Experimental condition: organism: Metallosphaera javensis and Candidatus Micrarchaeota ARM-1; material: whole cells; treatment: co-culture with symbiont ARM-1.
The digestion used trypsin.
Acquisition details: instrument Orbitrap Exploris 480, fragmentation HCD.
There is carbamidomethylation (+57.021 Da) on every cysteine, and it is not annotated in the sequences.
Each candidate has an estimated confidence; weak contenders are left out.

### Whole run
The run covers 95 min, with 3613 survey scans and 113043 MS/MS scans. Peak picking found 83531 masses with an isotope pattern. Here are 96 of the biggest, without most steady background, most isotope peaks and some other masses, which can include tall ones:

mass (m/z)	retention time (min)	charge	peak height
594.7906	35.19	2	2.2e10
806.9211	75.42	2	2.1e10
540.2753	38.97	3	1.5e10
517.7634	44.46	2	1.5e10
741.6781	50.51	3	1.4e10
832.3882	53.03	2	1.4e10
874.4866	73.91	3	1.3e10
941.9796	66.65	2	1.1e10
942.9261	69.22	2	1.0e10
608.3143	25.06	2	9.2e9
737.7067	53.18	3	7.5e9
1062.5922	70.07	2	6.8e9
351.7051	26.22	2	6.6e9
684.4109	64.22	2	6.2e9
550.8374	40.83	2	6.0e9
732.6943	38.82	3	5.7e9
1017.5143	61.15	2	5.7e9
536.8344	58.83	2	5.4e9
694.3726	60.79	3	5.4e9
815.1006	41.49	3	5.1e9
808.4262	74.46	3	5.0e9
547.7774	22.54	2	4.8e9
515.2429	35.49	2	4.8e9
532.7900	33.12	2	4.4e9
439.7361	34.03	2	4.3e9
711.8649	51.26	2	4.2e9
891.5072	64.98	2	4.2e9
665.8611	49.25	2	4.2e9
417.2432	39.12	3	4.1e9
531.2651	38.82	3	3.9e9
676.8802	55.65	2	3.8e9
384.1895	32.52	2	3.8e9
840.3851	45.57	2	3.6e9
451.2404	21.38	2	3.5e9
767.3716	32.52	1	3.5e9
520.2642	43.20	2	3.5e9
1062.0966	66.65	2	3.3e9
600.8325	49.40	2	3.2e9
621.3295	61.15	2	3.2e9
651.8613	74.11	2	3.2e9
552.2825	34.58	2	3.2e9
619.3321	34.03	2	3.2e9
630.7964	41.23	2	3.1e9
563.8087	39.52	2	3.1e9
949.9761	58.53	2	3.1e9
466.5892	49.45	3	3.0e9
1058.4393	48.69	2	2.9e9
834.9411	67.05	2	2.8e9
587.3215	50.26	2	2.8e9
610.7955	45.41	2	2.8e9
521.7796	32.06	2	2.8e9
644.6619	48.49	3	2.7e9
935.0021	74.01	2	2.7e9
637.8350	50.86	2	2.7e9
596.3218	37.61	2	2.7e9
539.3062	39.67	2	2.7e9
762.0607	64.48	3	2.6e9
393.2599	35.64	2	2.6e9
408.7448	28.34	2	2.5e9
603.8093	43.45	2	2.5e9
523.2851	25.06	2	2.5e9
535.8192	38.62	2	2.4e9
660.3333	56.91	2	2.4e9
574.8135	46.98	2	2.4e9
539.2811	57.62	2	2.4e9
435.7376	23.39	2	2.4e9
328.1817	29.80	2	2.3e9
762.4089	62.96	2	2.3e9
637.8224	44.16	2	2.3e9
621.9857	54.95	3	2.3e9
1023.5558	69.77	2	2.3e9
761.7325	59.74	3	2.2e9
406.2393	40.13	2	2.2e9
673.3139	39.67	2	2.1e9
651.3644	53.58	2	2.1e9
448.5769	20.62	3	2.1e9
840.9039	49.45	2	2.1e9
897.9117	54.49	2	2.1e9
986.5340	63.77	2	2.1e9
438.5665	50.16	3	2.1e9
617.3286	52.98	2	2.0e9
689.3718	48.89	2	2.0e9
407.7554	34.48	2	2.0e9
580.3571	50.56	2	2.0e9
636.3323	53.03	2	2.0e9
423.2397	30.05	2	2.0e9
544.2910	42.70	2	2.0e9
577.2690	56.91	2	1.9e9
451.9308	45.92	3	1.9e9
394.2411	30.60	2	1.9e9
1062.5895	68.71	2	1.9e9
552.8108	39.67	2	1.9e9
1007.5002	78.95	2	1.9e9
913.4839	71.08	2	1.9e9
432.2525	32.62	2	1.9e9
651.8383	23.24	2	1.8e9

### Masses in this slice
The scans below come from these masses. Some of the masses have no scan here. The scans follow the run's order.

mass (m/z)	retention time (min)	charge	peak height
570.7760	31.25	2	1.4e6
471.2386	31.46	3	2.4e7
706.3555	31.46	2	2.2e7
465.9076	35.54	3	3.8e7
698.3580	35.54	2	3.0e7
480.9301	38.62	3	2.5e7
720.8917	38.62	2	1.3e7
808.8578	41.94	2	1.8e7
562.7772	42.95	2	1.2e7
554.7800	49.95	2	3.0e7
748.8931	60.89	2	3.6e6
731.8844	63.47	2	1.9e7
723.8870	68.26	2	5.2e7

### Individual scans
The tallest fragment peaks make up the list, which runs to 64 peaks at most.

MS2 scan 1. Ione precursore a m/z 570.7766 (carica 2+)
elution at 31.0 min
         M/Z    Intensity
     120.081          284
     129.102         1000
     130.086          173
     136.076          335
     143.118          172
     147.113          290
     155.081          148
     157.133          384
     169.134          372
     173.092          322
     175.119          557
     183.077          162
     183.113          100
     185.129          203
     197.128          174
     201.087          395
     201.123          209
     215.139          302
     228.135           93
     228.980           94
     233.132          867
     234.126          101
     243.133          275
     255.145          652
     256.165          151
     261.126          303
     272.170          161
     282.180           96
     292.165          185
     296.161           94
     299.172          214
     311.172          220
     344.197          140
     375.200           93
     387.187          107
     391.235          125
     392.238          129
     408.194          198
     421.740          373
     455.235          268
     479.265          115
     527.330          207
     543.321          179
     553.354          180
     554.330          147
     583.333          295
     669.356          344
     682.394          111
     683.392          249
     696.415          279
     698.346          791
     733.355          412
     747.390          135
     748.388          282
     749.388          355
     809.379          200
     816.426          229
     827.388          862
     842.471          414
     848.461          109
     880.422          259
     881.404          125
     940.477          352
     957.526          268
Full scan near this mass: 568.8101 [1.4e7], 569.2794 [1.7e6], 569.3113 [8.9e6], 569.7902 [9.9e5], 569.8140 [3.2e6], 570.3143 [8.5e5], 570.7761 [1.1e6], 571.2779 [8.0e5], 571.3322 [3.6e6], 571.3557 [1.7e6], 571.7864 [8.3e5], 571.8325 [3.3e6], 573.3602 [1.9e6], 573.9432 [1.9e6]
Fragment matches: 120.081 [F immonium], 129.102 [y1-18], 130.086 [y1-17], 147.113 [y1], 197.128 [b2-64], 233.132 [a2], 261.126 [b2], 344.197 [b3-64], 408.194 [b3], 669.356 [y6-64], 733.355 [y6], 816.426 [y7-64], 880.422 [y7]
Best match: M[+15.9949]IFPENM[+15.9949]VK
Match confidence: fairly high, 90%
Also possible: -

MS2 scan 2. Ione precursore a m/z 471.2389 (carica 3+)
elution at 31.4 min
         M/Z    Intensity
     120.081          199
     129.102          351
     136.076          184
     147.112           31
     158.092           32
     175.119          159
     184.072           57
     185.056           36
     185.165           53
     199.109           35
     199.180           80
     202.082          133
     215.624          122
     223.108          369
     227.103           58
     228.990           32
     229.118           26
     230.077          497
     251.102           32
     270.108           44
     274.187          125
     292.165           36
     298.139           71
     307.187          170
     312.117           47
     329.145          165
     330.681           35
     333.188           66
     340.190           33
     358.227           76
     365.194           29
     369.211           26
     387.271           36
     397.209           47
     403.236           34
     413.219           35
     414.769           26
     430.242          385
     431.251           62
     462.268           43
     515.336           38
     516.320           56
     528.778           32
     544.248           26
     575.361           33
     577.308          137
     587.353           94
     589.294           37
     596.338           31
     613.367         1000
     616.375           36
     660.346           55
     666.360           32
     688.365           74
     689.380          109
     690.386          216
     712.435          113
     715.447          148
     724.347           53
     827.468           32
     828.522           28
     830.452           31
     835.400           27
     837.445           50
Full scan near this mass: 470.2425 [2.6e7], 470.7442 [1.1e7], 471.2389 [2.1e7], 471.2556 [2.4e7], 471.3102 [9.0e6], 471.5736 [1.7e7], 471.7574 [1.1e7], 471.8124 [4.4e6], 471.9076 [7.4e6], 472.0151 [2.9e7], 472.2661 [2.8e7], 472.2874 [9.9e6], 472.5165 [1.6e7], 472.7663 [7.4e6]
Fragment matches: 120.081 [F immonium], 136.076 [Y immonium], 158.092 [y1-17], 175.119 [y1], 215.624 [y4^2], 292.165 [b2], 298.139 [internal-PEA], 333.188 [y3], 397.209 [internal-PEAV], 430.242 [y4], 577.308 [y5], 589.294 [b5], 660.346 [y6-64], 688.365 [b6], 724.347 [y6], 830.452 [y8-64], 835.400 [b7]
Best match: YKPEAVM[+15.9949]FPGTR
Match confidence: high, 99%
Also possible: -

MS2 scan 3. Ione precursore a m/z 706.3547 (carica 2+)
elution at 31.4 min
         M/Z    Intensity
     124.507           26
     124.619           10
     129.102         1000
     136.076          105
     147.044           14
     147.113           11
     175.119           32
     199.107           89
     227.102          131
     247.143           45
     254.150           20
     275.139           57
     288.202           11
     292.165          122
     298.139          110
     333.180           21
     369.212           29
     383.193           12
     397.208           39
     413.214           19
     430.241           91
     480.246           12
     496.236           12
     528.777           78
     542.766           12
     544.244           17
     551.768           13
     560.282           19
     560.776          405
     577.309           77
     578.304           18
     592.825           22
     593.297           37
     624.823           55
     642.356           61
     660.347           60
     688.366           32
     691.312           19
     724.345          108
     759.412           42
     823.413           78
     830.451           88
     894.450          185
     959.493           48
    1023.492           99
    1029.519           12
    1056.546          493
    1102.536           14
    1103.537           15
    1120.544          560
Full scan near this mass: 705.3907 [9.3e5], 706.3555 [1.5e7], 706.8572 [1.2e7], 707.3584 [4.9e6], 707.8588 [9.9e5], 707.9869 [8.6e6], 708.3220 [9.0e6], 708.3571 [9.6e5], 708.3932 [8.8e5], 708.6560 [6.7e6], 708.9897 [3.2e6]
Same neutral mass as scan 2, in a different charge state and at about the same time. Shared peaks include scan 2's b2, b6, y1, y4, y5 and y6.
Fragment matches: 136.076 [Y immonium], 175.119 [y1], 199.107 [internal-PE-28], 227.102 [internal-PE], 275.139 [b2-17], 292.165 [b2], 298.139 [internal-PEA], 397.208 [internal-PEAV], 413.214 [y4-17], 430.241 [y4], 528.777 [y10-64^2], 544.244 [internal-PEAVM[+15.9949]], 551.768 [y10-18^2], 560.282 [y5-17], 560.776 [y10^2], 577.309 [y5], 592.825 [y11-64^2], 624.823 [y11^2], 660.347 [y6-64], 688.366 [b6], 691.312 [internal-PEAVM[+15.9949]F], 724.345 [y6], 759.412 [y7-64], 823.413 [y7], 830.451 [y8-64], 894.450 [y8], 959.493 [y9-64], 1023.492 [y9], 1056.546 [y10-64], 1102.536 [y10-18], 1103.537 [y10-18 M+1], 1120.544 [y10]
Best match: YKPEAVM[+15.9949]FPGTR
Match confidence: high, 99%
Also possible: -

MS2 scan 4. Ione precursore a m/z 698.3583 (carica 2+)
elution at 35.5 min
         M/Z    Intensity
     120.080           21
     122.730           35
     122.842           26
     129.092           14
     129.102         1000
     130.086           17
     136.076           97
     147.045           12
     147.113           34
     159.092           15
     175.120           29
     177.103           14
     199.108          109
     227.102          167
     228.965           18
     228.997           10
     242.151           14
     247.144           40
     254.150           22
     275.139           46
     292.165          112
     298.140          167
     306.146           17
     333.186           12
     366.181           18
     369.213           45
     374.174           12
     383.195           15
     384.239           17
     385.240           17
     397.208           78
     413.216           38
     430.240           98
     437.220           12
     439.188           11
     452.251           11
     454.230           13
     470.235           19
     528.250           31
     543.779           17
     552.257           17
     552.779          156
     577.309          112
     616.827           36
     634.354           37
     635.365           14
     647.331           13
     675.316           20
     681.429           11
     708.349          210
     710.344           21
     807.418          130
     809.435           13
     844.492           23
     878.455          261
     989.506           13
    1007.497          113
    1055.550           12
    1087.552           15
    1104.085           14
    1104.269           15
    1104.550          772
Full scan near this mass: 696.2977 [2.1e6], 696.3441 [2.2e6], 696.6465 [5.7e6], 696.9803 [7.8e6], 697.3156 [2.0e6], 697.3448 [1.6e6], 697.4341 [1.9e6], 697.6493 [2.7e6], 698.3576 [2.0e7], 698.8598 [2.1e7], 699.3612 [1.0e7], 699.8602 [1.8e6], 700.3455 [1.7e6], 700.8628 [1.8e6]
Against scan 3, the neutral mass is about 15.99 Da lighter. Shared peaks include that scan's b2, y1, y4 and y5. Moved by the same mass: that scan's y6 to 708.349, y7 to 807.418, y8 to 878.455, y9 to 1007.497, y10 to 1104.550.
Fragment matches: 120.080 [F immonium], 136.076 [Y immonium], 175.120 [y1], 199.108 [internal-PE-28], 227.102 [internal-PE], 275.139 [b2-17], 292.165 [b2], 298.140 [internal-PEA], 333.186 [y3], 397.208 [internal-PEAV], 413.216 [y4-17], 430.240 [y4], 528.250 [internal-PEAVM], 543.779 [y10-18^2], 552.779 [y10^2], 577.309 [y5], 616.827 [y11^2], 675.316 [internal-PEAVMF], 708.349 [y6], 807.418 [y7], 878.455 [y8], 1007.497 [y9], 1104.550 [y10]
Best match: YKPEAVMFPGTR
Match confidence: high, 99%
Also possible: -

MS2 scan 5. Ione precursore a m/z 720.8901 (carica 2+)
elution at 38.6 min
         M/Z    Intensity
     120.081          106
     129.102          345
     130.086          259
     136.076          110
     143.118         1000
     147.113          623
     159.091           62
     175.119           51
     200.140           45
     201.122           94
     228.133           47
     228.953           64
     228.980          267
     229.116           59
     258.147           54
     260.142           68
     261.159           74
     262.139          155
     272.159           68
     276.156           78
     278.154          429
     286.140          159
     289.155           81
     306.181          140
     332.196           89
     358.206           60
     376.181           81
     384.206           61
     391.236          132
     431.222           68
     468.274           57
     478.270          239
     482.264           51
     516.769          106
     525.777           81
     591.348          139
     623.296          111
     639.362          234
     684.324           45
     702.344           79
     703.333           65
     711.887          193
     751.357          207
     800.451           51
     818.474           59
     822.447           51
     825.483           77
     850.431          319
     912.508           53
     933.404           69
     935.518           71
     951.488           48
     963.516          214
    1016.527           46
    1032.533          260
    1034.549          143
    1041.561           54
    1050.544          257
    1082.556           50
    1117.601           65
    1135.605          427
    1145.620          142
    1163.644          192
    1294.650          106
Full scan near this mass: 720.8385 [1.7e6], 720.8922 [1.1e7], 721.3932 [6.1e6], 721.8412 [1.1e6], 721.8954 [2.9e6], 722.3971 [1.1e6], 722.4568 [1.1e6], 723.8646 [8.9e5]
Fragment matches: 129.102 [y1-18], 130.086 [y1-17], 136.076 [Y immonium], 147.113 [y1], 200.140 [internal-QV-28], 201.122 [internal-LS], 228.133 [internal-QV], 260.142 [y2-18], 278.154 [y2], 289.155 [b2-17], 306.181 [b2], 376.181 [b6^2], 391.236 [y3], 478.270 [y4], 482.264 [b8^2], 516.769 [b9-18^2], 525.777 [b9^2], 591.348 [y5], 623.296 [b5], 639.362 [y11^2], 711.887 [precursor-18^2], 751.357 [b6], 818.474 [y7], 850.431 [b7], 935.518 [a8], 963.516 [b8], 1016.527 [y9-18], 1032.533 [b9-18], 1034.549 [y9], 1050.544 [b9], 1117.601 [y10-18], 1135.605 [y10], 1145.620 [b10-18], 1163.644 [b10], 1294.650 [b11]
Best match: YK[+14.0157]TSEQVLSLMK
Match confidence: fairly high, 90%
Also possible: -

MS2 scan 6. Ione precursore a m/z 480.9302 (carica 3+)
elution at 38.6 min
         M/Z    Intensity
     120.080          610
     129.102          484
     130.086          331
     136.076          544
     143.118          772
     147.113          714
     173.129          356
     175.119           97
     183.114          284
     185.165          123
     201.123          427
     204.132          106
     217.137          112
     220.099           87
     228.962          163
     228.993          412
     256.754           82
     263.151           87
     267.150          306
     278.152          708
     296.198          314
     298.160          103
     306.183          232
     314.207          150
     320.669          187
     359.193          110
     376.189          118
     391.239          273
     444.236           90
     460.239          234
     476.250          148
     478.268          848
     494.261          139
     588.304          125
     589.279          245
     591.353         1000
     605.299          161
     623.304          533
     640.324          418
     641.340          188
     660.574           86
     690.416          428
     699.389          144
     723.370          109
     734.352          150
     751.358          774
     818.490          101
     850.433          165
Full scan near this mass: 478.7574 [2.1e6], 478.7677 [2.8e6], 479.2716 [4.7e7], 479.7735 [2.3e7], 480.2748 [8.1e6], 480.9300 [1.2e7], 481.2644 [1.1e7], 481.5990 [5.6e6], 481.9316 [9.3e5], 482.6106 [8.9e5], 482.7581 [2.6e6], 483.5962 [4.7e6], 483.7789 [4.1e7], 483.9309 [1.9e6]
The same neutral mass as scan 5, at another charge and at about the same time. Recurring here: that scan's b6^2, b7, y1, y2, y3, y4, y5 and y7.
Fragment matches: 129.102 [y1-18], 130.086 [y1-17], 136.076 [Y immonium], 147.113 [y1], 173.129 [internal-LS-28], 183.114 [internal-LS-18], 201.123 [internal-LS], 278.152 [y2], 296.198 [internal-LSL-18], 306.183 [b2], 314.207 [internal-LSL], 376.189 [b6^2], 391.239 [y3], 460.239 [internal-K[+14.0157]TSE], 476.250 [b4-18], 478.268 [y4], 494.261 [b4], 591.353 [y5], 605.299 [b5-18], 623.304 [b5], 690.416 [y6], 723.370 [a6], 751.358 [b6], 818.490 [y7], 850.433 [b7]
Best match: YK[+14.0157]TSEQVLSLMK
Match confidence: fairly high, 85%
Also possible: another sequence or form (very low, 15%)

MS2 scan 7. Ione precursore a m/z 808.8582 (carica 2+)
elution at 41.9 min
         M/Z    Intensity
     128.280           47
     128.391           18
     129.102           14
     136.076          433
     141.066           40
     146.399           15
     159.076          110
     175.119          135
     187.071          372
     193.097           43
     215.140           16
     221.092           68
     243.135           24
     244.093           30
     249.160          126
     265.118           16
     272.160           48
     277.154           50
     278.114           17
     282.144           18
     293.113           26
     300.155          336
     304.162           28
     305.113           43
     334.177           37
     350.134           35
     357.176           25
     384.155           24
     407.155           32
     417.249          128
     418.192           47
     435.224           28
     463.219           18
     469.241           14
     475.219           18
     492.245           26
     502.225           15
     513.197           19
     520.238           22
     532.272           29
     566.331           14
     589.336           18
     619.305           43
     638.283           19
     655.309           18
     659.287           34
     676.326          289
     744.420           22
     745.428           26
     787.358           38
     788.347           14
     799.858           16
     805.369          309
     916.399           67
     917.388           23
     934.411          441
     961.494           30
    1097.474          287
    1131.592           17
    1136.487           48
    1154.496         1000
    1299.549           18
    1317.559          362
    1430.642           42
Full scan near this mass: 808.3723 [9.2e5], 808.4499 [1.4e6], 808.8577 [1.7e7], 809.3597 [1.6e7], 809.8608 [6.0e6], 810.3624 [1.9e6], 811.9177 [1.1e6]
Fragment matches: 136.076 [Y immonium], 159.076 [a2], 175.119 [y1], 187.071 [b2], 193.097 [internal-YG-28], 215.140 [internal-EL-28], 221.092 [internal-YG], 243.135 [internal-EL], 249.160 [internal-LY-28], 265.118 [internal-YE-28], 272.160 [a3], 277.154 [internal-LY], 282.144 [b3-18], 293.113 [internal-YE], 300.155 [b3], 304.162 [y2], 334.177 [internal-LYG], 350.134 [internal-GYE], 384.155 [internal-YGY], 417.249 [y3], 435.224 [a4], 463.219 [b4], 492.245 [a5], 502.225 [b5-18], 513.197 [internal-YGYE], 520.238 [b5], 532.272 [y4], 619.305 [y5], 659.287 [y11^2], 676.326 [y6], 787.358 [y7-18], 788.347 [y7-17], 799.858 [precursor-18^2], 805.369 [y7], 916.399 [y8-18], 917.388 [y8-17], 934.411 [y8], 1097.474 [y9], 1136.487 [y10-18], 1154.496 [y10], 1299.549 [y11-18], 1317.559 [y11], 1430.642 [y12]
Best match: GELYGYEEGSDLER
Match confidence: medium, 80%
Also possible: GELYGYEEGSDIER (very low, 20%)
The I/L forms fit the peaks equally well.

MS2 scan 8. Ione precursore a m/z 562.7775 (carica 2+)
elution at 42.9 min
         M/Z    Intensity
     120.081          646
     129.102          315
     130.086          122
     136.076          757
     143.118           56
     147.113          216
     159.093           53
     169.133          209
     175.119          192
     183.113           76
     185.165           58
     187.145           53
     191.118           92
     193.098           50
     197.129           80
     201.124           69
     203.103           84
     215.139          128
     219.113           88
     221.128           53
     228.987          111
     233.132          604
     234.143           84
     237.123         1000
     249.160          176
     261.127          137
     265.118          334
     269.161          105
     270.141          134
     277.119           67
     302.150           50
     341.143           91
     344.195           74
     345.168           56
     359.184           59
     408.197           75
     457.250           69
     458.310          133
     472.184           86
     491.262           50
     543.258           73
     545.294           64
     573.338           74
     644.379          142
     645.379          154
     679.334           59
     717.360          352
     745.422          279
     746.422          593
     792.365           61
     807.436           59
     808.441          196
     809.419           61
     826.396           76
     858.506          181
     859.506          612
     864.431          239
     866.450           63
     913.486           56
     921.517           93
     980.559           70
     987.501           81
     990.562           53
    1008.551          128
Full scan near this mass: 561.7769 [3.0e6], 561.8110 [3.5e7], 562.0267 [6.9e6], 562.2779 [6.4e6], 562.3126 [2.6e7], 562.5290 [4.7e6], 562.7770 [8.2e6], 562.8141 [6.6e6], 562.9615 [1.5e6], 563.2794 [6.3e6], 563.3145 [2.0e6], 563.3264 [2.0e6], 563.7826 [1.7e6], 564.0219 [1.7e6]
Against scan 1, this peptide measures about 16.00 Da lighter. The peaks in common include that scan's b2, b3 and y1. Shifted by that mass: scan 1's y6 to 717.360, y7 to 864.431.
Fragment matches: 120.081 [F immonium], 129.102 [y1-18], 130.086 [y1-17], 147.113 [y1], 197.129 [b2-64], 233.132 [a2], 261.127 [b2], 341.143 [internal-PEN], 344.195 [b3-64], 359.184 [y6^2], 408.197 [b3], 472.184 [internal-PENM], 491.262 [y4], 717.360 [y6], 864.431 [y7]
Best match: M[+15.9949]IFPENMVK
Match confidence: high, 99%
Also possible: -
Likely also present: TYITADIVAR [z=2] - 175.119 [y1], 265.118 [b2], 458.310 [y4], 573.338 [y5], 745.422 [y7], 858.506 [y8]

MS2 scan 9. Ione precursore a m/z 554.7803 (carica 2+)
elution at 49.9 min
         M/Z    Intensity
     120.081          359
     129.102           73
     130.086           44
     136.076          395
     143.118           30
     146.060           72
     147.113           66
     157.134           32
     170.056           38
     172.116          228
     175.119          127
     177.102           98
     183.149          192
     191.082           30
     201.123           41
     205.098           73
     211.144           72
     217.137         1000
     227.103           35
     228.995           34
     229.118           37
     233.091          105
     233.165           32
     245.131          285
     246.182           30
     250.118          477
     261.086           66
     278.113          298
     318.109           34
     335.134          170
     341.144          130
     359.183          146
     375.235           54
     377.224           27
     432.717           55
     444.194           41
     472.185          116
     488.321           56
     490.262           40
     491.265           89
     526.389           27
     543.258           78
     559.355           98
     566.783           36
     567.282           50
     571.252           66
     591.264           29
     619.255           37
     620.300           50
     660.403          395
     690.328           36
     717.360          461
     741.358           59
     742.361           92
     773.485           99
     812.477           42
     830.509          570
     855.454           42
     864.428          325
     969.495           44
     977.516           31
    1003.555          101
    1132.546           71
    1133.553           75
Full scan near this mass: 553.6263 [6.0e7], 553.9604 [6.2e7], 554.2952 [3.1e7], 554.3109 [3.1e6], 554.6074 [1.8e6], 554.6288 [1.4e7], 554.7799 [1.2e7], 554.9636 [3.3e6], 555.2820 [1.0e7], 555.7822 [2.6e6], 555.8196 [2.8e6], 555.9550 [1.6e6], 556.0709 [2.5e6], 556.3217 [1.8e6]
Compared with scan 8, the neutral mass is about 15.99 Da lighter. The peaks in common include that scan's y1, y4, y6, y6^2 and y7. Moved by the same mass: scan 8's b2 to 245.131.
Fragment matches: 120.081 [F immonium], 129.102 [y1-18], 130.086 [y1-17], 147.113 [y1], 217.137 [a2], 245.131 [b2], 246.182 [y2], 341.144 [internal-PEN], 359.183 [y6^2], 377.224 [y3], 432.717 [y7^2], 472.185 [internal-PENM], 491.265 [y4], 571.252 [internal-PENMV], 620.300 [y5], 717.360 [y6], 864.428 [y7], 977.516 [y8]
Best match: MIFPENMVK
Match confidence: high, 99%
Also possible: -

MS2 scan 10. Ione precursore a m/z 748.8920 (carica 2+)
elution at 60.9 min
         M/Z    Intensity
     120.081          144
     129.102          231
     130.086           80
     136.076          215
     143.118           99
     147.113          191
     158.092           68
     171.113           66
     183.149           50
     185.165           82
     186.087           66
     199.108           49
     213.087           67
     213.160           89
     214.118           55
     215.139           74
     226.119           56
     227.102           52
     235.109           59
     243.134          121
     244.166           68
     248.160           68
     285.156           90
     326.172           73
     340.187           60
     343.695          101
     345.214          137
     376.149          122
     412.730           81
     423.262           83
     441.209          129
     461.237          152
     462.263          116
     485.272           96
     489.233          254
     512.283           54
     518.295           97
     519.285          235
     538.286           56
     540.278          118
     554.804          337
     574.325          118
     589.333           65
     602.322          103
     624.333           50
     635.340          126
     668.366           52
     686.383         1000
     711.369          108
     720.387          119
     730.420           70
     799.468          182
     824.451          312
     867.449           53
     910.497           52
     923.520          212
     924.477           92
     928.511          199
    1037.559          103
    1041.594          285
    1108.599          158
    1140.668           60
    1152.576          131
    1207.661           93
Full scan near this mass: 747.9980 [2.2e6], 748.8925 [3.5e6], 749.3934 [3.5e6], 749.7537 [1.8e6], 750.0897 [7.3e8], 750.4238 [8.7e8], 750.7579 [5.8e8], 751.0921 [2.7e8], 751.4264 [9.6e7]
Fragment matches: 120.081 [F immonium], 129.102 [y1-18], 130.086 [y1-17], 136.076 [Y immonium], 147.113 [y1], 235.109 [a2], 248.160 [y2], 345.214 [y3], 519.285 [b8^2], 867.449 [b6], 924.477 [b7], 1037.559 [b8], 1152.576 [b9]
Best match: DFYWK[+14.0157]LGIDPTK
Match confidence: low, 55%
Also possible: D[+14.0157]FYWKLGIDPTK (very low, 30%); another sequence or form (very low, 15%)
The fragments leave the site open.

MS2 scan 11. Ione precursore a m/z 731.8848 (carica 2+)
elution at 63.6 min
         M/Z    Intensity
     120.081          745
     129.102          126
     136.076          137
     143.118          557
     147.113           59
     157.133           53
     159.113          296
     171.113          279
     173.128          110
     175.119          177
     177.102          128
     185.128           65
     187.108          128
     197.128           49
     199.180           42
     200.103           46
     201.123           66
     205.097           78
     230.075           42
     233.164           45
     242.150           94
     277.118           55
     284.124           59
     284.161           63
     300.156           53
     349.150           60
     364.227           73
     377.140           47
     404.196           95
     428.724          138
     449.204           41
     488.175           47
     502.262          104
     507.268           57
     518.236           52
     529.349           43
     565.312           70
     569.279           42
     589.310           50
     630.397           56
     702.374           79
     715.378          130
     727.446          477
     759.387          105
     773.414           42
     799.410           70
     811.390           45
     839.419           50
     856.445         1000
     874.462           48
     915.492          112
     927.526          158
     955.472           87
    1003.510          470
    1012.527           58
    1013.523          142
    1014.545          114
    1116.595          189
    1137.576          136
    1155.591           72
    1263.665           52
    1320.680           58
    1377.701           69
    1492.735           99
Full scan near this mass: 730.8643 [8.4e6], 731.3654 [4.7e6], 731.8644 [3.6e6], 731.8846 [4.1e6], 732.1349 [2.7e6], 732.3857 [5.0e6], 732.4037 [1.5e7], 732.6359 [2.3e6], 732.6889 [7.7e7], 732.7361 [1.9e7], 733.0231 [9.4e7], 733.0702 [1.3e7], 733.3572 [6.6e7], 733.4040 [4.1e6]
Fragment matches: 129.102 [y1-18], 147.113 [y1], 284.161 [b3-18], 449.204 [b4], 715.378 [y6], 915.492 [y8]
Best match: STLM[+15.9949]VSLPADWVK
Match confidence: fairly high, 90%
Also possible: -
Likely also present: IGEILGLHEDQLTALSTPER [z=3] - 171.113 [b2], 175.119 [y1], 300.156 [b3], 502.262 [y4], 702.374 [y6], 773.414 [y7], 874.462 [y8]

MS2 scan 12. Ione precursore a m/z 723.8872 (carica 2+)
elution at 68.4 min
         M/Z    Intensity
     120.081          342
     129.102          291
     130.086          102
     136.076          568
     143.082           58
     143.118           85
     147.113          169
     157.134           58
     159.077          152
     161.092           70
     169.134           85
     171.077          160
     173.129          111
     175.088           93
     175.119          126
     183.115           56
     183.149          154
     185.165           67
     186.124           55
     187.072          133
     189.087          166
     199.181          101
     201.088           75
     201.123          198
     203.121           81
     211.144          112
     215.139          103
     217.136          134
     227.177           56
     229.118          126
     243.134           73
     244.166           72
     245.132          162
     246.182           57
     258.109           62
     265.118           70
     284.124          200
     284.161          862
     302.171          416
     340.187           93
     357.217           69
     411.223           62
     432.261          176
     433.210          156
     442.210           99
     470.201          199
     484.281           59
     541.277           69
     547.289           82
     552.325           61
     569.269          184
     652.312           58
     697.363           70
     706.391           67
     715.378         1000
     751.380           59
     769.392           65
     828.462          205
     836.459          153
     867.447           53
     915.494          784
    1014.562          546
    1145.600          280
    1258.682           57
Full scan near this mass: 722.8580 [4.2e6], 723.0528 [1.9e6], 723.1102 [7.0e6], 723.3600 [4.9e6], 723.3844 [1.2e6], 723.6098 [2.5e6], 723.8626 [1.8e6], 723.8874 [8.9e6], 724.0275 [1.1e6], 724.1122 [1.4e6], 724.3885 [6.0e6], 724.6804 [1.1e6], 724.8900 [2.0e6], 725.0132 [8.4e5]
Compared with scan 11, this peptide measures about 16.00 Da lighter. The peaks in common include scan 11's y1, y6 and y8. Moved by the same mass: that scan's b4 to 433.210.
Fragment matches: 129.102 [y1-18], 130.086 [y1-17], 147.113 [y1], 159.077 [internal-AD-28], 161.092 [a2], 171.077 [b2-18], 173.129 [internal-SL-28], 183.115 [internal-SL-18], 183.149 [internal-LP-28], 187.072 [internal-AD], 189.087 [b2], 201.123 [internal-SL], 211.144 [internal-LP], 215.139 [internal-TL], 217.136 [internal-LM-28], 245.132 [internal-LM], 246.182 [y2], 284.124 [internal-PAD], 284.161 [b3-18], 302.171 [b3], 432.261 [y3], 433.210 [b4], 470.201 [internal-PADW], 547.289 [y4], 569.269 [internal-PADWV], 697.363 [y6-18], 715.378 [y6], 828.462 [y7], 915.494 [y8], 1014.562 [y9], 1145.600 [y10], 1258.682 [y11]
Best match: STLMVSLPADWVK
Match confidence: high, 99%
Also possible: -

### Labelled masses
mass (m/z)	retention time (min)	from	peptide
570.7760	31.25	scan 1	M[+15.9949]IFPENM[+15.9949]VK
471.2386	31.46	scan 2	YKPEAVM[+15.9949]FPGTR
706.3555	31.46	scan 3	YKPEAVM[+15.9949]FPGTR
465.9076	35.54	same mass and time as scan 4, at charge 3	YKPEAVMFPGTR
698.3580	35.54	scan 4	YKPEAVMFPGTR
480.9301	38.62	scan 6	YK[+14.0157]TSEQVLSLMK
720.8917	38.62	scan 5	YK[+14.0157]TSEQVLSLMK
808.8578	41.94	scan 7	GELYGYEEGSDLER (I or L uncertain)
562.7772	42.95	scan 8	M[+15.9949]IFPENMVK
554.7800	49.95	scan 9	MIFPENMVK
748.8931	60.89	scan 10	DFYWK[+14.0157]LGIDPTK (site uncertain)
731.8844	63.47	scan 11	STLM[+15.9949]VSLPADWVK
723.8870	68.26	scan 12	STLMVSLPADWVK